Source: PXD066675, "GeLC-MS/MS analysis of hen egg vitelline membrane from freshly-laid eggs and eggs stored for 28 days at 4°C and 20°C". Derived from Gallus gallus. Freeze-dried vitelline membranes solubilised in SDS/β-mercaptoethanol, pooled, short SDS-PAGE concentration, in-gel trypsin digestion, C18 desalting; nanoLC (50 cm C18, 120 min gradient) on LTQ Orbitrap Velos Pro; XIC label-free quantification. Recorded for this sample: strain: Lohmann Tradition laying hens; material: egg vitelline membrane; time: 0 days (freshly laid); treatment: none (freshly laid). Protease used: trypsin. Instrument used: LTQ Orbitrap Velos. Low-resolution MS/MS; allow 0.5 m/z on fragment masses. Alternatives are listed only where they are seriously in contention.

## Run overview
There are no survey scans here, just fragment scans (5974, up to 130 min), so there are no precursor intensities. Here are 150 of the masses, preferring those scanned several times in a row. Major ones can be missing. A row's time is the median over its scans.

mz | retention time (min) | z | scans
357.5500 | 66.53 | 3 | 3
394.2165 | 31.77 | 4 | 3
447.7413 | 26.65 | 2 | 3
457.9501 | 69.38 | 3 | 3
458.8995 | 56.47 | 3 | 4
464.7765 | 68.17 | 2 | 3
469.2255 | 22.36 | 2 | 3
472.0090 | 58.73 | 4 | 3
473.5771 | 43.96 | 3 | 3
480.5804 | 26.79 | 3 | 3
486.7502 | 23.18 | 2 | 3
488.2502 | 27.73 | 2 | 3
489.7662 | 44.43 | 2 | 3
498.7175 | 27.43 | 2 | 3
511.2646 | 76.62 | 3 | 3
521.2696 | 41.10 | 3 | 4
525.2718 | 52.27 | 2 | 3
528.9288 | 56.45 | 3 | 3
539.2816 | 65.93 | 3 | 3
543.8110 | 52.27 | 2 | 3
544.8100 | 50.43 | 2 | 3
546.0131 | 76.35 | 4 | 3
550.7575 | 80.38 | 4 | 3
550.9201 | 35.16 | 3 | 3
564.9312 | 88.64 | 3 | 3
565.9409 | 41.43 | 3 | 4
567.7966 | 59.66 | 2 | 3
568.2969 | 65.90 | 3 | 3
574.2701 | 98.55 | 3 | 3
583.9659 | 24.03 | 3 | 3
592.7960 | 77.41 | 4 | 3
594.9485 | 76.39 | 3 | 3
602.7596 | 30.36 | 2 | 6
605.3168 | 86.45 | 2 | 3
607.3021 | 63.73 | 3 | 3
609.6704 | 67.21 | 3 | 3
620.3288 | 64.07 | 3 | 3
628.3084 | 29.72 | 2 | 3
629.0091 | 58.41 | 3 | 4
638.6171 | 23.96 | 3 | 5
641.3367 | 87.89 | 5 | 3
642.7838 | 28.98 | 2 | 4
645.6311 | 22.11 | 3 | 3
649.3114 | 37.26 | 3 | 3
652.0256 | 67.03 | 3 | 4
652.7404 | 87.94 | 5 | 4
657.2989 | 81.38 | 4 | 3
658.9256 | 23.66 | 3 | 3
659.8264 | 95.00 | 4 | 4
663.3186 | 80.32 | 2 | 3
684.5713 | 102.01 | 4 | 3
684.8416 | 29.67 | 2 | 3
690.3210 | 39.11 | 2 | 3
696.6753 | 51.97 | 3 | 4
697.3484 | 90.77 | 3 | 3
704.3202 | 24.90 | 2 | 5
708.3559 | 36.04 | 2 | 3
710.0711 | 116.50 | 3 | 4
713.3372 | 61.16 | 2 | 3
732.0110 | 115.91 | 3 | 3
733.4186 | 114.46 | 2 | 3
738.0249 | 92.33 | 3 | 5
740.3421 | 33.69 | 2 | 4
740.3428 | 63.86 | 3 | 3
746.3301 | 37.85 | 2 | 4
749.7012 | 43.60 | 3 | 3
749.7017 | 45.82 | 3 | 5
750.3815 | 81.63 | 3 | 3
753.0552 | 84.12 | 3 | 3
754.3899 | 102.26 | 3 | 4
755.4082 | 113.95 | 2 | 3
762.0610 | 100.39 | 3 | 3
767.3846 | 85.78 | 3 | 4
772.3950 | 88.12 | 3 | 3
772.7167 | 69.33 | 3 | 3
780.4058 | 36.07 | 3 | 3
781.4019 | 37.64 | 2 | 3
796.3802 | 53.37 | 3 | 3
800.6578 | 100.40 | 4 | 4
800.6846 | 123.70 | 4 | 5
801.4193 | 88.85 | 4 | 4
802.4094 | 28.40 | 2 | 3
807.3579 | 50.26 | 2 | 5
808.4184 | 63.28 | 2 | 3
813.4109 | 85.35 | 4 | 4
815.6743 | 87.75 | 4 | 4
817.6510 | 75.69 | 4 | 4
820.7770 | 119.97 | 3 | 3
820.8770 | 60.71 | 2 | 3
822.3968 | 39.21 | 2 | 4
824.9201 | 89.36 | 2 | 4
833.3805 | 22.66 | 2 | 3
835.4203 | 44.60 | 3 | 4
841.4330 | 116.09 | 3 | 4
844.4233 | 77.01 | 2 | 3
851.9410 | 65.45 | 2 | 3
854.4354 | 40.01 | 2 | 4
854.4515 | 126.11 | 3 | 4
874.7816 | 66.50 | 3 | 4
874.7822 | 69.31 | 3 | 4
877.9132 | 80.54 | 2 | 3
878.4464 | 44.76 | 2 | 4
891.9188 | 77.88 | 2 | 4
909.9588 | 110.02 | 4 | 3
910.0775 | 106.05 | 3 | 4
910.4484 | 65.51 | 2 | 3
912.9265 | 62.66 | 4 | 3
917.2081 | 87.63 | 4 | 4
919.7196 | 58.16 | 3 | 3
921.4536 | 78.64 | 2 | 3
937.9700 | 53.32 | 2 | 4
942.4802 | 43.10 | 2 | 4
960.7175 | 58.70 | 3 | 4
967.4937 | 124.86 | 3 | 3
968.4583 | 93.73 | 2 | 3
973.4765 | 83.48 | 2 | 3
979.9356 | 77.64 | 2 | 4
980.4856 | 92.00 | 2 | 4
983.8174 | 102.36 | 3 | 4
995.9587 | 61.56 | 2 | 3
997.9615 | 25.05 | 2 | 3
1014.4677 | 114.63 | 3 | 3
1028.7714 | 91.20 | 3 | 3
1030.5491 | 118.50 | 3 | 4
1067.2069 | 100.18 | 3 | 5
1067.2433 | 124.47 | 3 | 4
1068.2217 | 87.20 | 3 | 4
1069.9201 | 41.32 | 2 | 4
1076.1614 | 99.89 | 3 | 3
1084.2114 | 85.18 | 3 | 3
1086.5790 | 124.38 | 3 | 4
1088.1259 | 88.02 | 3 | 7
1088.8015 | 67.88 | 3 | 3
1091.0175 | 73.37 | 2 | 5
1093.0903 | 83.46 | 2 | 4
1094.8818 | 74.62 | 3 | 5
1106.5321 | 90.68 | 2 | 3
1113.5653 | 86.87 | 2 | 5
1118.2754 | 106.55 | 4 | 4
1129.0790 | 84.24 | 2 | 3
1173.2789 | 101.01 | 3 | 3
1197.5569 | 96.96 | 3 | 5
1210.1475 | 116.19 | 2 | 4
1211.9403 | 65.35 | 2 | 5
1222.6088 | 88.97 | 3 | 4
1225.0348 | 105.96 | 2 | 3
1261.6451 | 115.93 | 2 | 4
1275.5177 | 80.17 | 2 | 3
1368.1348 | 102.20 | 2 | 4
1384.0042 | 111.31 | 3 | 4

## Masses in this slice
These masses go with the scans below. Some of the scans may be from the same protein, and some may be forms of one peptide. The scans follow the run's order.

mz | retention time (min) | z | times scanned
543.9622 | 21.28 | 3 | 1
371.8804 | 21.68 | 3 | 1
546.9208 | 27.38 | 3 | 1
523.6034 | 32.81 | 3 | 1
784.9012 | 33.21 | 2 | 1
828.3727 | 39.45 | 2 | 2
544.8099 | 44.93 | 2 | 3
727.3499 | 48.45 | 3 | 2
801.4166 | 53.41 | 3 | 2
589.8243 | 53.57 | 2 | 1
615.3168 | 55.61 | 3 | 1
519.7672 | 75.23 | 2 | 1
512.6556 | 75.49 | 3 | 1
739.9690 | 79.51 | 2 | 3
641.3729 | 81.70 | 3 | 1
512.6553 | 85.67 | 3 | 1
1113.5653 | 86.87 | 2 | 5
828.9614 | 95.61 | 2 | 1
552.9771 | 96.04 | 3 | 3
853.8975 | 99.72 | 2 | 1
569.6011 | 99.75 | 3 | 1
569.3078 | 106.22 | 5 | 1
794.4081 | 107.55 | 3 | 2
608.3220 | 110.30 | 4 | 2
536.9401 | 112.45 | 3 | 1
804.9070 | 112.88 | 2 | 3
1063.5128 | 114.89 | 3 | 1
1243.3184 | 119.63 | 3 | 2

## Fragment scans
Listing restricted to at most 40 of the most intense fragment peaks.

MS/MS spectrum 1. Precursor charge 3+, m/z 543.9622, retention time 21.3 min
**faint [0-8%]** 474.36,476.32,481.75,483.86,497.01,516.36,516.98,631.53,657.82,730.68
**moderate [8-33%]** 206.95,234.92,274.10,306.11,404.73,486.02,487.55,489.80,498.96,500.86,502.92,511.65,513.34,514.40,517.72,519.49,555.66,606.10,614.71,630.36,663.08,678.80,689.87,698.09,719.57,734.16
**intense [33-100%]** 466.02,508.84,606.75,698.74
Leading candidate: YAALTHNTKGVAEVR
How sure: near certain, 99%
Identified fragments:
- b2, 234.92
- y2, 274.10
- b3, 306.11
- y11^3, 404.73
- y13^3, 466.02
- y4, 474.36
- y9^2, 487.55
- y14^3, 489.80
- b9^2, 500.86
- y10^2, 555.66
- y11^2, 606.75
- b12^2, 614.71
- y6, 630.36
- y6+i, 631.53
- y12^2, 663.08
- b13^2, 678.80
- y13^2, 698.74
- b14-H2O^2, 719.57
- y14^2, 734.16

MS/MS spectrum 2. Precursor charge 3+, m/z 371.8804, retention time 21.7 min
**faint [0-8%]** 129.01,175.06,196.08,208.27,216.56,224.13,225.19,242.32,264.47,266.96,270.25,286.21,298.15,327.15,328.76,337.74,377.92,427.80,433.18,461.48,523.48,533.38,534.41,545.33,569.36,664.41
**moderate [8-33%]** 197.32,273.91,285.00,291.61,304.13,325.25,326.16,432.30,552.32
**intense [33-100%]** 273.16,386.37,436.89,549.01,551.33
Leading candidate: QLTPEIKER
How sure: near certain, 99%
Identified fragments:
- y1, 175.06
- b2-H2O, 224.13
- b2, 242.32
- y4^2, 273.16
- b5^2, 285.00
- y7^3, 291.61
- y2, 304.13
- b3-H2O, 325.25
- b3-NH3, 326.16
- y5^2, 337.74
- y6^2, 386.37
- y3, 432.30
- y3+i, 433.18
- y7^2, 436.89
- y4, 545.33
- b5, 569.36

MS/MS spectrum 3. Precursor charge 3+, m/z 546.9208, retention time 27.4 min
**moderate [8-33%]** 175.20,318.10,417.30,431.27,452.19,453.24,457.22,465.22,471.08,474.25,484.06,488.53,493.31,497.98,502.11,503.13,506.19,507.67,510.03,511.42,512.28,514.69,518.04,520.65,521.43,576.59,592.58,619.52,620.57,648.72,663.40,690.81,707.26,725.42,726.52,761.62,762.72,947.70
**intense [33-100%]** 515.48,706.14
Leading candidate: EVDGSKYWEQNQR
How sure: near certain, 98%
Identified fragments:
- y1, 175.20
- y3, 417.30
- b8-H2O^2, 474.25
- y8^2, 576.59
- y10^2, 648.72
- y11^2, 706.14

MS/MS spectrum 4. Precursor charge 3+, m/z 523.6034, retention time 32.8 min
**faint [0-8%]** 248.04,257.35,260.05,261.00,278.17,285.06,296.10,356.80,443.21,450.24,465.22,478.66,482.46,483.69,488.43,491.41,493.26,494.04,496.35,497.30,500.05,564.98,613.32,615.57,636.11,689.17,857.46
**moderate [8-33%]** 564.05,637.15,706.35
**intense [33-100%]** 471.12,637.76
Leading candidate: ASHFIRPFYSTSR
How sure: near certain, 99%
Identified fragments:
- b3-H2O, 278.17
- b3, 296.10
- b6^2, 356.80
- b4, 443.21
- y11^3, 471.12
- y12^3, 500.05
- y9^2, 564.05
- y10^2, 637.76
- y11^2, 706.35
- y7, 857.46

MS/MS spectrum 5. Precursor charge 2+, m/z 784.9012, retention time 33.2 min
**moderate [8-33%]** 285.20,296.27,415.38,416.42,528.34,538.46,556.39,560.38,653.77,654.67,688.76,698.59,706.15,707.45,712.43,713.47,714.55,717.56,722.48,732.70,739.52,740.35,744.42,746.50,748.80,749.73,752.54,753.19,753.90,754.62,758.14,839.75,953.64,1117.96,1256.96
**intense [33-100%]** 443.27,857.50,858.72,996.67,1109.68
Same neutral mass as scan 4, in a different charge state and at about the same time. The peaks in common include scan 4's b3, b4, y7 and y11^2.
Leading candidate: ASHFIRPFYSTSR
How sure: near certain, 99%
Identified fragments:
- b3, 296.27
- a4, 415.38
- b4, 443.27
- a5, 528.34
- b5-H2O, 538.46
- b5, 556.39
- b9^2, 560.38
- y11^2, 706.15
- b6, 712.43
- b6+i, 713.47
- y7, 857.50
- y9-NH3, 1109.68

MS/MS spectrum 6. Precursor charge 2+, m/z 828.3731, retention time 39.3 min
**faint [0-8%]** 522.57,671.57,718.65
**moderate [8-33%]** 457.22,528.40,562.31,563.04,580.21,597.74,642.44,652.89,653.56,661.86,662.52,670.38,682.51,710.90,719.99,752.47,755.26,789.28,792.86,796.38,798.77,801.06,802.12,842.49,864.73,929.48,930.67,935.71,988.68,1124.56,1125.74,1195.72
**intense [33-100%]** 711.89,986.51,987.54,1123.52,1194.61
Leading candidate: FSVQAHGSC(+57.02)C(+57.02)VFTR
How sure: near certain, 99%
Identified fragments:
- y4, 522.57
- y9^2, 562.31
- a6, 642.44
- y11^2, 661.86
- b6, 670.38
- b6+i, 671.57
- y5, 682.51
- b8-H2O, 796.38
- y6, 842.49
- y7, 929.48
- y7+i, 930.67
- y8, 986.51
- y8+i, 987.54
- y9, 1123.52
- y9+i, 1124.56
- y10, 1194.61
- y10+i, 1195.72

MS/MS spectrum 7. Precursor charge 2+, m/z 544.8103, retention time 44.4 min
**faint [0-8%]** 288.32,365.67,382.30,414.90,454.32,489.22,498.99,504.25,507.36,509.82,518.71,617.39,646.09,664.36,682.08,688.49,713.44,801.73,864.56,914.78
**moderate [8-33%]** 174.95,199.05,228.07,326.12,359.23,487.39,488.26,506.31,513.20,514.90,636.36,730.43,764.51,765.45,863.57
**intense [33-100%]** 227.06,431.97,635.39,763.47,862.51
Leading candidate: LLVQEM(+15.99)ALR
How sure: near certain, 99%
Identified fragments:
- b2, 227.06
- y2, 288.32
- b3, 326.12
- y3, 359.23
- y6^2, 382.30
- y7^2, 431.97
- b4, 454.32
- y4, 506.31
- y5-H2O, 617.39
- y5, 635.39
- y5+i, 636.36
- b6-NH3, 713.44
- b6, 730.43
- y6, 763.47
- y6+i, 764.51
- y7, 862.51
- y7+i, 863.57

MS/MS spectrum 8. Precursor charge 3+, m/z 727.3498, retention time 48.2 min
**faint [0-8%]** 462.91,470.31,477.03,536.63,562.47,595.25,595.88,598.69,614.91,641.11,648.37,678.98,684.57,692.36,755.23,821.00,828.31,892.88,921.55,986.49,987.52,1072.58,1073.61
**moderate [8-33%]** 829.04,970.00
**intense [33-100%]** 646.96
Leading candidate: EIPGKFSVQAHGSC(+57.02)C(+57.02)VFTR
How sure: very likely, 90%
Identified fragments:
- y9^2, 562.47
- y17^3, 646.96
- y18^3, 684.57
- y13^2, 755.23
- y15^2, 892.88

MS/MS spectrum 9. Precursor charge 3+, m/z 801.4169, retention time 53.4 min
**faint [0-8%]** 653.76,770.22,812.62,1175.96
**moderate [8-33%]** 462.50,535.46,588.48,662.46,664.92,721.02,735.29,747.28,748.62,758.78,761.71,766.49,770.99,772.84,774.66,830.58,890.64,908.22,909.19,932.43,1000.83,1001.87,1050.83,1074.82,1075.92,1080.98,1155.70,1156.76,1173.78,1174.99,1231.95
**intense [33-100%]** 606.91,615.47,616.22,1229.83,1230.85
Leading candidate: ELC(+57.02)GKEIPFVPNQGQKDTITK
How sure: very likely, 90%
Identified fragments:
- y4, 462.50
- b5, 588.48
- y11^2, 615.47
- y12^2, 664.92
- y19^3, 721.02
- y20^3, 758.78
- b7-H2O, 812.62
- b7, 830.58
- y8, 890.64
- y16^2, 908.22
- y18^2, 1000.83
- b9, 1074.82
- b9+i, 1075.92
- y19^2, 1080.98
- b10-H2O, 1155.70
- b10-H2O+i, 1156.76
- b10, 1173.78
- y11, 1229.83

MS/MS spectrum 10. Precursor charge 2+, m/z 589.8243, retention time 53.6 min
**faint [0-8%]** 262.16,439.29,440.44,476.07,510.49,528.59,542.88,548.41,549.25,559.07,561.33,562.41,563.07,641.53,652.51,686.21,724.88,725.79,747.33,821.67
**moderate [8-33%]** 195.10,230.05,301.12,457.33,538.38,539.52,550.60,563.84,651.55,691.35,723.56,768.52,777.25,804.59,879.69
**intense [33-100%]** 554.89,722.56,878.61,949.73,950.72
Leading candidate: TQAGVAIYLDK
How sure: near certain, 99%
Identified fragments:
- b2, 230.05
- y2, 262.16
- b3, 301.12
- b5-H2O, 439.29
- b5, 457.33
- b6-H2O, 510.49
- b6, 528.59
- y4, 538.38
- y4+i, 539.52
- b7, 641.53
- y5, 651.55
- y5+i, 652.51
- y6, 722.56
- y6+i, 723.56
- b8, 804.59
- y7, 821.67
- y8, 878.61
- y8+i, 879.69
- y9, 949.73
- y9+i, 950.72

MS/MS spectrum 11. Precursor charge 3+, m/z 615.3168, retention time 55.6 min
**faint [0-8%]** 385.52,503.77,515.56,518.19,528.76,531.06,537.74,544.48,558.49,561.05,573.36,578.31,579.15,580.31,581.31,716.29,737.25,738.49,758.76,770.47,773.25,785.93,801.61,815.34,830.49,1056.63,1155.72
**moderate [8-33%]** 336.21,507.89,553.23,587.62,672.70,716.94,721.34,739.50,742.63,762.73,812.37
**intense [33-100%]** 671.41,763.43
Relative to scan 9, the neutral mass is about 558.30 Da lighter. Recurring here: that scan's b7. Shifted by that mass, divided by the ion's charge: that scan's y11 to 671.41 (y6 here), y11^2 to 336.21 (y6^2 here), y18^2 to 721.34 (y13^2 here), y19^2 to 801.61 (y14^2 here).
Leading candidate: ELC(+57.02)GKEIPFVPNQGQK
How sure: very likely, 90%
Identified fragments:
- y6^2, 336.21
- y9^2, 507.89
- b9^2, 537.74
- b10^2, 587.62
- y6, 671.41
- y13^2, 721.34
- y7, 770.47
- y14^2, 801.61
- b7-H2O, 812.37
- b7, 830.49
- b9-H2O, 1056.63
- b10-H2O, 1155.72

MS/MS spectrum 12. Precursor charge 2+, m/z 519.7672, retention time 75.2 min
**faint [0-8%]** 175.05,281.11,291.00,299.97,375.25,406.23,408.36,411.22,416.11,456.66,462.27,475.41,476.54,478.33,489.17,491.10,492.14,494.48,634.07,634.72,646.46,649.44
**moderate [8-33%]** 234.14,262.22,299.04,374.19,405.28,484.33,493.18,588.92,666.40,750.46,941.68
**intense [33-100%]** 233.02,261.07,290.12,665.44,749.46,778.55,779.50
Leading candidate: PYIFLDDR
How sure: near certain, 99%
Identified fragments:
- y1, 175.05
- a2, 233.02
- b2, 261.07
- y2, 290.12
- b3, 374.19
- b3+i, 375.25
- y3, 405.28
- y5, 665.44
- y5+i, 666.40
- b6, 749.46
- b6+i, 750.46
- y6, 778.55
- y6+i, 779.50
- y7, 941.68

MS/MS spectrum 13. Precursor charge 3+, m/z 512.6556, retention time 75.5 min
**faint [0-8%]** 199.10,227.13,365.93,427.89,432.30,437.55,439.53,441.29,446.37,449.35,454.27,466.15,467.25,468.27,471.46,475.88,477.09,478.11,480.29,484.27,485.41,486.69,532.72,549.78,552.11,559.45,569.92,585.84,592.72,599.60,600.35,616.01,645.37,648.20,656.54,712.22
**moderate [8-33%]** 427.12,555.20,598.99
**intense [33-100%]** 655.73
Leading candidate: LLLVRPEGVLIE(+57.02)K
How sure: toss-up, 45%
Competing matches: LLLVRPE(+57.02)GVLIEK (long shot, 20%); LLLVRPEGVLIEK(+57.02) (long shot, 5%); something unlisted (long shot, 30%)
Identified fragments for the first candidate:
- b2, 227.13
- b4, 439.53
- y3, 446.37
- y8^2, 471.46
- y10^2, 598.99
- y11^2, 655.73
- y12^2, 712.22

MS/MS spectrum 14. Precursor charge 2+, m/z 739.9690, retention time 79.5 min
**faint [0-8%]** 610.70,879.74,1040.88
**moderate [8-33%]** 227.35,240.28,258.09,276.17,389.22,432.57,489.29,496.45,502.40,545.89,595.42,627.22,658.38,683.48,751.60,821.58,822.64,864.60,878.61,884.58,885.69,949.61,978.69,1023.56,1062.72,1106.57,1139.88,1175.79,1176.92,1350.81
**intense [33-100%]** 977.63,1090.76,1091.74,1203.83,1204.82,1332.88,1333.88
Leading candidate: LLLVRPEGVLIEK
How sure: near certain, 99%
Identified fragments:
- b2, 227.35
- y2, 276.17
- y3, 389.22
- y4, 502.40
- b10^2, 545.89
- b5, 595.42
- y11^2, 627.22
- y6, 658.38
- y12^2, 683.48
- b7, 821.58
- b7+i, 822.64
- b8, 878.61
- b8+i, 879.74
- y8, 884.58
- y8+i, 885.69
- b9, 977.63
- b9+i, 978.69
- y9-NH3, 1023.56
- y9, 1040.88
- a10, 1062.72
- b10, 1090.76
- b10+i, 1091.74
- y10, 1139.88
- a11, 1175.79
- b11, 1203.83
- b11+i, 1204.82
- b12, 1332.88
- b12+i, 1333.88

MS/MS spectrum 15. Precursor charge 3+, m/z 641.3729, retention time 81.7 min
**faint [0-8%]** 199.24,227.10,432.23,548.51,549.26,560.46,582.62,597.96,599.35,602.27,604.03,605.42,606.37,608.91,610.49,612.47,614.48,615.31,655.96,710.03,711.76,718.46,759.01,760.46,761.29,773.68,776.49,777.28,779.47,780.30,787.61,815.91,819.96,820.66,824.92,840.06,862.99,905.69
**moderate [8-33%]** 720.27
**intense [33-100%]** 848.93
Leading candidate: IIGSIQTLGPSNLPLDKR
How sure: very likely, 90%
Identified fragments:
- a2, 199.24
- b2, 227.10
- y11^2, 605.42
- y13^2, 720.27
- y14^2, 776.49
- y15^2, 819.96
- y16^2, 848.93

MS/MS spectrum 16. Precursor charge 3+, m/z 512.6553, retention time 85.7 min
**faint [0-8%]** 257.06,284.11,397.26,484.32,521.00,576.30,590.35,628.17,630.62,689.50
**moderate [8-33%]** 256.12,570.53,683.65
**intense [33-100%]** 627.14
Leading candidate: (+57.02)-LLLVRPEGVLIEK
How sure: long shot, 35%
Competing matches: something unlisted (likely, 65%)
Identified fragments:
- a2, 256.12
- b2, 284.11
- y9^2, 521.00
- y10^2, 570.53
- y11^2, 627.14
- y12^2, 683.65

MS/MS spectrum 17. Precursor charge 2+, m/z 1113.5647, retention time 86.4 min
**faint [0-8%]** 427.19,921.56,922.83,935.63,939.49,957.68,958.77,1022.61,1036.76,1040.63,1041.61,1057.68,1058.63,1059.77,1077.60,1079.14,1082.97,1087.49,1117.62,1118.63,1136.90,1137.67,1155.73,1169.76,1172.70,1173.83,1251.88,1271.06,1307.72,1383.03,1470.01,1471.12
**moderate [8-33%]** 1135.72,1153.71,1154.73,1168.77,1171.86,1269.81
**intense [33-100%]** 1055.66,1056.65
Leading candidate: GSPAEESVSLTLPPNTVEGSVR
How sure: very likely, 90%
Identified fragments:
- b10-H2O, 939.49
- b11-H2O, 1040.63
- y10, 1055.66
- y10+i, 1056.65
- b12-H2O, 1153.71
- b12-H2O+i, 1154.73
- y11, 1168.77
- y11+i, 1169.76
- b12, 1171.86
- b12+i, 1172.70
- y12-H2O, 1251.88
- y12, 1269.81
- y13, 1383.03
- y14, 1470.01
- y14+i, 1471.12

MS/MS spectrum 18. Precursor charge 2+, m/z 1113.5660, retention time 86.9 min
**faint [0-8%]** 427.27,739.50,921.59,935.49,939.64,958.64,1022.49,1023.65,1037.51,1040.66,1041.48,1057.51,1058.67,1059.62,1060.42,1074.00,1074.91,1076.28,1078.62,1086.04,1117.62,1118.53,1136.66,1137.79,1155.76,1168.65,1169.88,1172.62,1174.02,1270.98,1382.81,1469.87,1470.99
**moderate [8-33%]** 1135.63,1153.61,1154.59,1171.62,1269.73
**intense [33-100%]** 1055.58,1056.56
Same precursor as scan 17. The peaks in common include that scan's b12, y10, y11, y12, y13 and y14.
Leading candidate: GSPAEESVSLTLPPNTVEGSVR
How sure: very likely, 90%
Identified fragments:
- y9, 958.64
- b11-H2O, 1040.66
- b11-H2O+i, 1041.48
- y10, 1055.58
- y10+i, 1056.56
- y21-H2O^2, 1076.28
- b12-H2O, 1153.61
- b12-H2O+i, 1154.59
- y11, 1168.65
- b12, 1171.62
- b12+i, 1172.62
- y12, 1269.73
- y13, 1382.81
- y14, 1469.87
- y14+i, 1470.99

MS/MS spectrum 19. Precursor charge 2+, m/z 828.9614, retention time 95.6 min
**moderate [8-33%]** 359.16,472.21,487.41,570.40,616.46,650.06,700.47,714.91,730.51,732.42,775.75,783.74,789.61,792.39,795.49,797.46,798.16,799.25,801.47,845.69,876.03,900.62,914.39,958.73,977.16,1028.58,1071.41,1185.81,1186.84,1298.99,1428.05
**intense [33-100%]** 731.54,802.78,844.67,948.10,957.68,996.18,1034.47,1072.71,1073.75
Leading candidate: TQELLDILDEKAIR
How sure: near certain, 99%
Identified fragments:
- b3, 359.16
- b4, 472.21
- y4, 487.41
- y5, 616.46
- y11^2 or b11^2, 650.06
- b6, 700.47
- y6, 731.54
- y6+i, 732.42
- b7-H2O, 795.49
- y7, 844.67
- y7+i, 845.69
- y8, 957.68
- y8+i, 958.73
- y9, 1072.71
- y9+i, 1073.75
- y10, 1185.81
- y10+i, 1186.84
- y11, 1298.99
- y12, 1428.05

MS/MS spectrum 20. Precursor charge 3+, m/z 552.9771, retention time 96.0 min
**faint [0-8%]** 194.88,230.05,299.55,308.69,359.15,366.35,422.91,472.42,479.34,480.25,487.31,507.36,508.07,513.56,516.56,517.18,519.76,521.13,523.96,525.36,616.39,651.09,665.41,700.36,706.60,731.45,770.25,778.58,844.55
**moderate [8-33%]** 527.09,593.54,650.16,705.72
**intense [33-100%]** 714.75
Leading candidate: TQELLDILDEKAIR
How sure: near certain, 99%
Identified fragments:
- b2, 230.05
- y7^2, 422.91
- y8^2, 479.34
- y10^2, 593.54
- y11^2 or b11^2, 650.16
- y12-H2O^2 or y12-NH3^2, 705.72
- y12^2, 714.75

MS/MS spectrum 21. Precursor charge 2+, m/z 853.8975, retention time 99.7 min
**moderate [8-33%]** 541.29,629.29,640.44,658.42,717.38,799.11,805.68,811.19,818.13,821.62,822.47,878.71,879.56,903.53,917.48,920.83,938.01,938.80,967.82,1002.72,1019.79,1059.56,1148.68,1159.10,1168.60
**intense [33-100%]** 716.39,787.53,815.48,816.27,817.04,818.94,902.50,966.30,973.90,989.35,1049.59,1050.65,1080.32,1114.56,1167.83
Leading candidate: TIADSAVFSVSM(+15.99)C(+57.02)FR
How sure: very likely, 90%
Identified fragments:
- b6-H2O, 541.29
- y4, 629.29
- b7-H2O, 640.44
- b7, 658.42
- y5, 716.39
- y5+i, 717.38
- b8-H2O, 787.53
- y6, 815.48
- y7, 902.50
- y7+i, 903.53
- y8, 1049.59
- y8+i, 1050.65
- y9, 1148.68

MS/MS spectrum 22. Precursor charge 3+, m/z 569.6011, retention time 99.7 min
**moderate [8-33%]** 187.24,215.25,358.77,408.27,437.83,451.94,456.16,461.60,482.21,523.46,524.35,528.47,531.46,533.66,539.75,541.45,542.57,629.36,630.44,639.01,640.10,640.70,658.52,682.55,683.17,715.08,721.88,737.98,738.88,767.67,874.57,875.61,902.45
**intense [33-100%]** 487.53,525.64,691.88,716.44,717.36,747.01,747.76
The same neutral mass as scan 21, in a different charge state and at about the same time. The peaks in common include scan 21's b7, y4, y5 and y7.
Leading candidate: TIADSAVFSVSM(+15.99)C(+57.02)FR
How sure: near certain, 99%
Identified fragments:
- a2, 187.24
- b2, 215.25
- y5^2, 358.77
- y6^2, 408.27
- b9-H2O^2, 437.83
- y7^2, 451.94
- y3, 482.21
- b10-H2O^2, 487.53
- y8^2, 525.64
- b11^2, 539.75
- y4, 629.36
- y4+i, 630.44
- b7, 658.52
- y5, 716.44
- y5+i, 717.36
- y13^2, 747.01
- b9-H2O, 874.57
- b9-H2O+i, 875.61
- y7, 902.45

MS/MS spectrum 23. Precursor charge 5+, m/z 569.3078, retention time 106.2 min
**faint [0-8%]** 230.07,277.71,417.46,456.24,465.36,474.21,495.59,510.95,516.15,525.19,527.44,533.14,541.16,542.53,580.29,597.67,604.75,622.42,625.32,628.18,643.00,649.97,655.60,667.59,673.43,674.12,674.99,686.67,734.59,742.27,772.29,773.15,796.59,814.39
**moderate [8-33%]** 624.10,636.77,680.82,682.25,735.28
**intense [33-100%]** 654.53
Leading candidate: TQAGVAIYLDKLSHVSETYVLHLER
How sure: near certain, 99%
Identified fragments:
- b2, 230.07
- y10^2, 624.10
- y16^3, 643.00
- b13^2, 680.82

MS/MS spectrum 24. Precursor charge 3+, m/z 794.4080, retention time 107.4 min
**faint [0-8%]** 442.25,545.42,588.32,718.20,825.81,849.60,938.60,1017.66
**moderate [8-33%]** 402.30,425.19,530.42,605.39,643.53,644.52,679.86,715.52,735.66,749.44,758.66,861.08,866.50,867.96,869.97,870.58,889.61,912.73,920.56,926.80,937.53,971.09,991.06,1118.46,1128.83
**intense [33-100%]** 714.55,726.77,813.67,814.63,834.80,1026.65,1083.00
Leading candidate: QQNAYGGFASTQDTVVALQALAK
How sure: near certain, 99%
Identified fragments:
- y4, 402.30
- b4, 442.25
- y5, 530.42
- b5-NH3, 588.32
- b5, 605.39
- y6, 643.53
- y6+i, 644.52
- y13^2, 679.86
- y7, 714.55
- y7+i, 715.52
- b14-H2O^2, 726.77
- b14^2, 735.66
- y15^2, 758.66
- y8, 813.67
- y8+i, 814.63
- b16^2, 834.80
- b8-NH3, 849.60
- b8, 866.50
- b17^2, 869.97
- y9, 912.73
- b9-NH3, 920.56
- b18^2, 926.80
- b9, 937.53
- b9+i, 938.60
- b21^2, 1083.00
- b22^2 or y22-H2O^2, 1118.46
- y11, 1128.83

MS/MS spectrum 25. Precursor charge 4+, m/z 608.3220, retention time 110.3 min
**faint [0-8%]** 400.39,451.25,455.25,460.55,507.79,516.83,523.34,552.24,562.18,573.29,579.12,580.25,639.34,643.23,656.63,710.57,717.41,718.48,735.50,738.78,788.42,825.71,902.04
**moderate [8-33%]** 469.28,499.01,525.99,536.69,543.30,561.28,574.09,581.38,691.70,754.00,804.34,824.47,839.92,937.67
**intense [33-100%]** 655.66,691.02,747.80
Leading candidate: ATSTYTQALLAYTFALAKDPQR
How sure: very likely, 90%
Identified fragments:
- y3, 400.39
- b9^2, 469.28
- y13^3, 499.01
- y9^2, 523.34
- b10^2, 525.99
- y14^3, 536.69
- b11^2, 561.28
- y10^2, 574.09
- y11^2, 655.66
- y12^2, 691.02
- y13^2, 747.80
- y14^2, 804.34
- b8, 824.47
- y15^2, 839.92
- b9, 937.67

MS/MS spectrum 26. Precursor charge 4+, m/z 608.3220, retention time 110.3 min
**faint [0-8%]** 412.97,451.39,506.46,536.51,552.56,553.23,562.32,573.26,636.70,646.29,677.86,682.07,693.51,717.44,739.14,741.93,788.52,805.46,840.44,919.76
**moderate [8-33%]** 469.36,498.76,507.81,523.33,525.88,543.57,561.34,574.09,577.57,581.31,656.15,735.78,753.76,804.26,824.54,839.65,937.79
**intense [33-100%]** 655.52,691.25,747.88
Same precursor as scan 25 and at about the same time. Recurring here: that scan's b8, b9, b11^2, y10^2, y11^2, y13^2, y14^2 and y15^2.
Leading candidate: ATSTYTQALLAYTFALAKDPQR
How sure: very likely, 90%
Identified fragments:
- b5-H2O, 506.46
- b11-H2O^2, 552.56
- b11^2, 561.34
- y10^2, 574.09
- y11^2, 655.52
- y13^2, 747.88
- b7 or y20^3, 753.76
- y14^2, 804.26
- b8, 824.54
- y15^2, 839.65
- b9-H2O, 919.76
- b9, 937.79

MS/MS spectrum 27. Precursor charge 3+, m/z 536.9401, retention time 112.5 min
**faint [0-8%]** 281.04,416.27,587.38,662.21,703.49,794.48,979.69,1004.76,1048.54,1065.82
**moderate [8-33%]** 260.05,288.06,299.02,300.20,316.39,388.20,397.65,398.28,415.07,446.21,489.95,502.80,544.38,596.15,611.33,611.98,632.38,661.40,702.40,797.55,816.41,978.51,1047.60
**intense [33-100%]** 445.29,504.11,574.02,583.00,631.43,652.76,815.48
Leading candidate: TWLWDLYSVGPSGK
How sure: near certain, 99%
Identified fragments:
- b2, 288.06
- y7^2, 316.39
- y4, 388.20
- y8^2, 397.65
- y5, 445.29
- y5+i, 446.21
- b7^2, 489.95
- y10-H2O^2, 502.80
- y6, 544.38
- b9-H2O^2, 574.02
- b9^2, 583.00
- b4, 587.38
- b10^2, 611.33
- y7, 631.43
- y7+i, 632.38
- y12^2, 661.40
- b5, 702.40
- y8, 794.48
- b6-H2O, 797.55
- b6, 815.48
- b6+i, 816.41
- b7, 978.51
- b7+i, 979.69
- b8-H2O, 1047.60
- b8-H2O+i, 1048.54

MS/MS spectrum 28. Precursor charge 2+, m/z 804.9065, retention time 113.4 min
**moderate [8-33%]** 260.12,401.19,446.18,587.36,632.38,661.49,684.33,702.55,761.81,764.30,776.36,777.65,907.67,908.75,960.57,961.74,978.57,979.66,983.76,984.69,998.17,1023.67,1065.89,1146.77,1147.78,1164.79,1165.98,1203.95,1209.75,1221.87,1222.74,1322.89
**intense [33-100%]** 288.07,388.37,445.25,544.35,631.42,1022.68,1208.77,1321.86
Same neutral mass as scan 27, at another charge. Shared peaks include scan 27's b4, b5, b7, y4, y5, y6, y7 and y12^2.
Leading candidate: TWLWDLYSVGPSGK
How sure: near certain, 99%
Identified fragments:
- a2, 260.12
- b2, 288.07
- y4, 388.37
- b3, 401.19
- y5, 445.25
- y5+i, 446.18
- y6, 544.35
- b4, 587.36
- y7, 631.42
- y7+i, 632.38
- y12^2, 661.49
- b5-H2O, 684.33
- b5, 702.55
- y9, 907.67
- y9+i, 908.75
- b7-H2O, 960.57
- b7-H2O+i, 961.74
- b7, 978.57
- b7+i, 979.66
- y10, 1022.68
- y10+i, 1023.67
- b8, 1065.89
- b9-H2O, 1146.77
- b9-H2O+i, 1147.78
- b9, 1164.79
- b9+i, 1165.98
- y11, 1208.77
- y11+i, 1209.75
- b10, 1221.87
- b10+i, 1222.74
- y12, 1321.86
- y12+i, 1322.89

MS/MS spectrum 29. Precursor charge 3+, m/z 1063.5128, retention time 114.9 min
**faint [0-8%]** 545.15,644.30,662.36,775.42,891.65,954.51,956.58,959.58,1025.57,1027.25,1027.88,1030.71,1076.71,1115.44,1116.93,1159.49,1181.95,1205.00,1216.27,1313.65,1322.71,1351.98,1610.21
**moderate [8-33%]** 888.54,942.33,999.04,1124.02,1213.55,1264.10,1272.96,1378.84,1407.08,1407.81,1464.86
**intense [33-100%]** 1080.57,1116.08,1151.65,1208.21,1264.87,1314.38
Leading candidate: GGM(+15.99)DGEVLLAAYITAAYMERGDTPESTVVR
How sure: very likely, 90%
Identified fragments:
- b7-H2O, 644.30
- b7, 662.36
- b8, 775.42
- y8 or b9, 888.54
- y16^2, 891.65
- y17^2, 942.33
- b10, 959.58
- y28^3, 1025.57
- b11, 1030.71
- y23^2, 1264.10
- y24^2, 1313.65
- y26^2, 1407.08
- b14, 1407.81

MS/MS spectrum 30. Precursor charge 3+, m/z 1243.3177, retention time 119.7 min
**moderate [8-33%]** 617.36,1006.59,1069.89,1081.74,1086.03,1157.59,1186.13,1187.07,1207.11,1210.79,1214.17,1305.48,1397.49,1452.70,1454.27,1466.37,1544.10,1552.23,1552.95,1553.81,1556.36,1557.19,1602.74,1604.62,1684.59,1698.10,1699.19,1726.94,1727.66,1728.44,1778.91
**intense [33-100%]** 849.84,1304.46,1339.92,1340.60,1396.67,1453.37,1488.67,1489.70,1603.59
Relative to scan 25, the neutral mass is about 1297.67 Da heavier. Moved by the same mass, divided by the ion's charge: scan 25's y3 to 1698.10 (y14 here), y11^2 to 1304.46 (y22^2 here), y12^2 to 1339.92 (y23^2 here), y13^2 to 1396.67 (y24^2 here), y14^2 to 1452.70 (y25^2 here).
Leading candidate: ATSTYTQALLAYTFALAKDPQRTQELLDILDEK
How sure: very likely, 90%
Identified fragments:
- y5, 617.36
- b16-H2O^2 or y14^2, 849.84
- y17^2, 1006.59
- y31^3, 1186.13
- b22^2, 1207.11
- y22^2, 1304.46
- y23^2, 1339.92
- y24^2, 1396.67
- y25^2, 1452.70
- y26^2, 1488.67
- y27^2, 1552.23
- b28^2, 1556.36
- y28^2, 1602.74
- y29^2, 1684.59
- y14, 1698.10
- y14+i, 1699.19
- b31^2, 1726.94
- y31^2, 1778.91

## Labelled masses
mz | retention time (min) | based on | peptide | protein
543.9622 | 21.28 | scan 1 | YAALTHNTKGVAEVR | A2ML1
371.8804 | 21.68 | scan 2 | QLTPEIKER | A2ML1
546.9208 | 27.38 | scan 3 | EVDGSKYWEQNQR | Ovostatin (P20740)
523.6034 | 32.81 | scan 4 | ASHFIRPFYSTSR | A2ML1
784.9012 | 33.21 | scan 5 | ASHFIRPFYSTSR | A2ML1
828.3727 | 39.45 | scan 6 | FSVQAHGSC(+57.02)C(+57.02)VFTR | A2ML1
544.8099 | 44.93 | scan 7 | LLVQEM(+15.99)ALR | A2ML1
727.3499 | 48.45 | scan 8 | EIPGKFSVQAHGSC(+57.02)C(+57.02)VFTR | A2ML1
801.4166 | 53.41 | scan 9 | ELC(+57.02)GKEIPFVPNQGQKDTITK | A2ML1
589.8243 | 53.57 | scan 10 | TQAGVAIYLDK | A2ML1
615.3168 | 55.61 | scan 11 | ELC(+57.02)GKEIPFVPNQGQK | A2ML1
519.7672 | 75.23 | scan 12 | PYIFLDDR | A2ML1
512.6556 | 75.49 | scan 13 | LLLVRPEGVLIE(+57.02)K (only a guess) | A2ML1, if the peptide is right
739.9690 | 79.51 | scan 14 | LLLVRPEGVLIEK | A2ML1
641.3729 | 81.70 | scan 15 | IIGSIQTLGPSNLPLDKR | ACE
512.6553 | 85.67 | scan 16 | (+57.02)-LLLVRPEGVLIEK (only a guess) | A2ML1, if the peptide is right
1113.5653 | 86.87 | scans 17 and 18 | GSPAEESVSLTLPPNTVEGSVR | A2ML1
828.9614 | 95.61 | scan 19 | TQELLDILDEKAIR | A2ML1
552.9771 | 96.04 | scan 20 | TQELLDILDEKAIR | A2ML1
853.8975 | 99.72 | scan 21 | TIADSAVFSVSM(+15.99)C(+57.02)FR | A2ML1
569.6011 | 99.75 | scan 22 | TIADSAVFSVSM(+15.99)C(+57.02)FR | A2ML1
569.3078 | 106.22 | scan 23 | TQAGVAIYLDKLSHVSETYVLHLER | A2ML1
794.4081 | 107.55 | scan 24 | QQNAYGGFASTQDTVVALQALAK | A2ML1
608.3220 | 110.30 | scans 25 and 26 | ATSTYTQALLAYTFALAKDPQR | A2ML1
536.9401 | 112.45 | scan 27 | TWLWDLYSVGPSGK | A2ML1
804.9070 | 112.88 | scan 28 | TWLWDLYSVGPSGK | A2ML1
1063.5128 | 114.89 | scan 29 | GGM(+15.99)DGEVLLAAYITAAYMERGDTPESTVVR | A2ML1
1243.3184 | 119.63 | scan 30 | ATSTYTQALLAYTFALAKDPQRTQELLDILDEK | A2ML1

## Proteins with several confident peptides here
- Scans 1, 2, 4, 5, 6, 7, 8, 9, 10, 11, 12, 14, 17, 18, 19, 20, 21, 22, 23, 24, 25, 26, 27, 28, 29 and 30: 20 peptides of Alpha-2-macroglobulin like 1 (A2ML1, A0A8V0ZQ48). These scans cover residues 15-27, 124-138, 311-324, 453-486, 497-518, 568-576, 625-632, 664-693, 706-741, 803-840, 859-886 and 971-995 of its 1028 residues. Scans 13 and 16 may belong here too.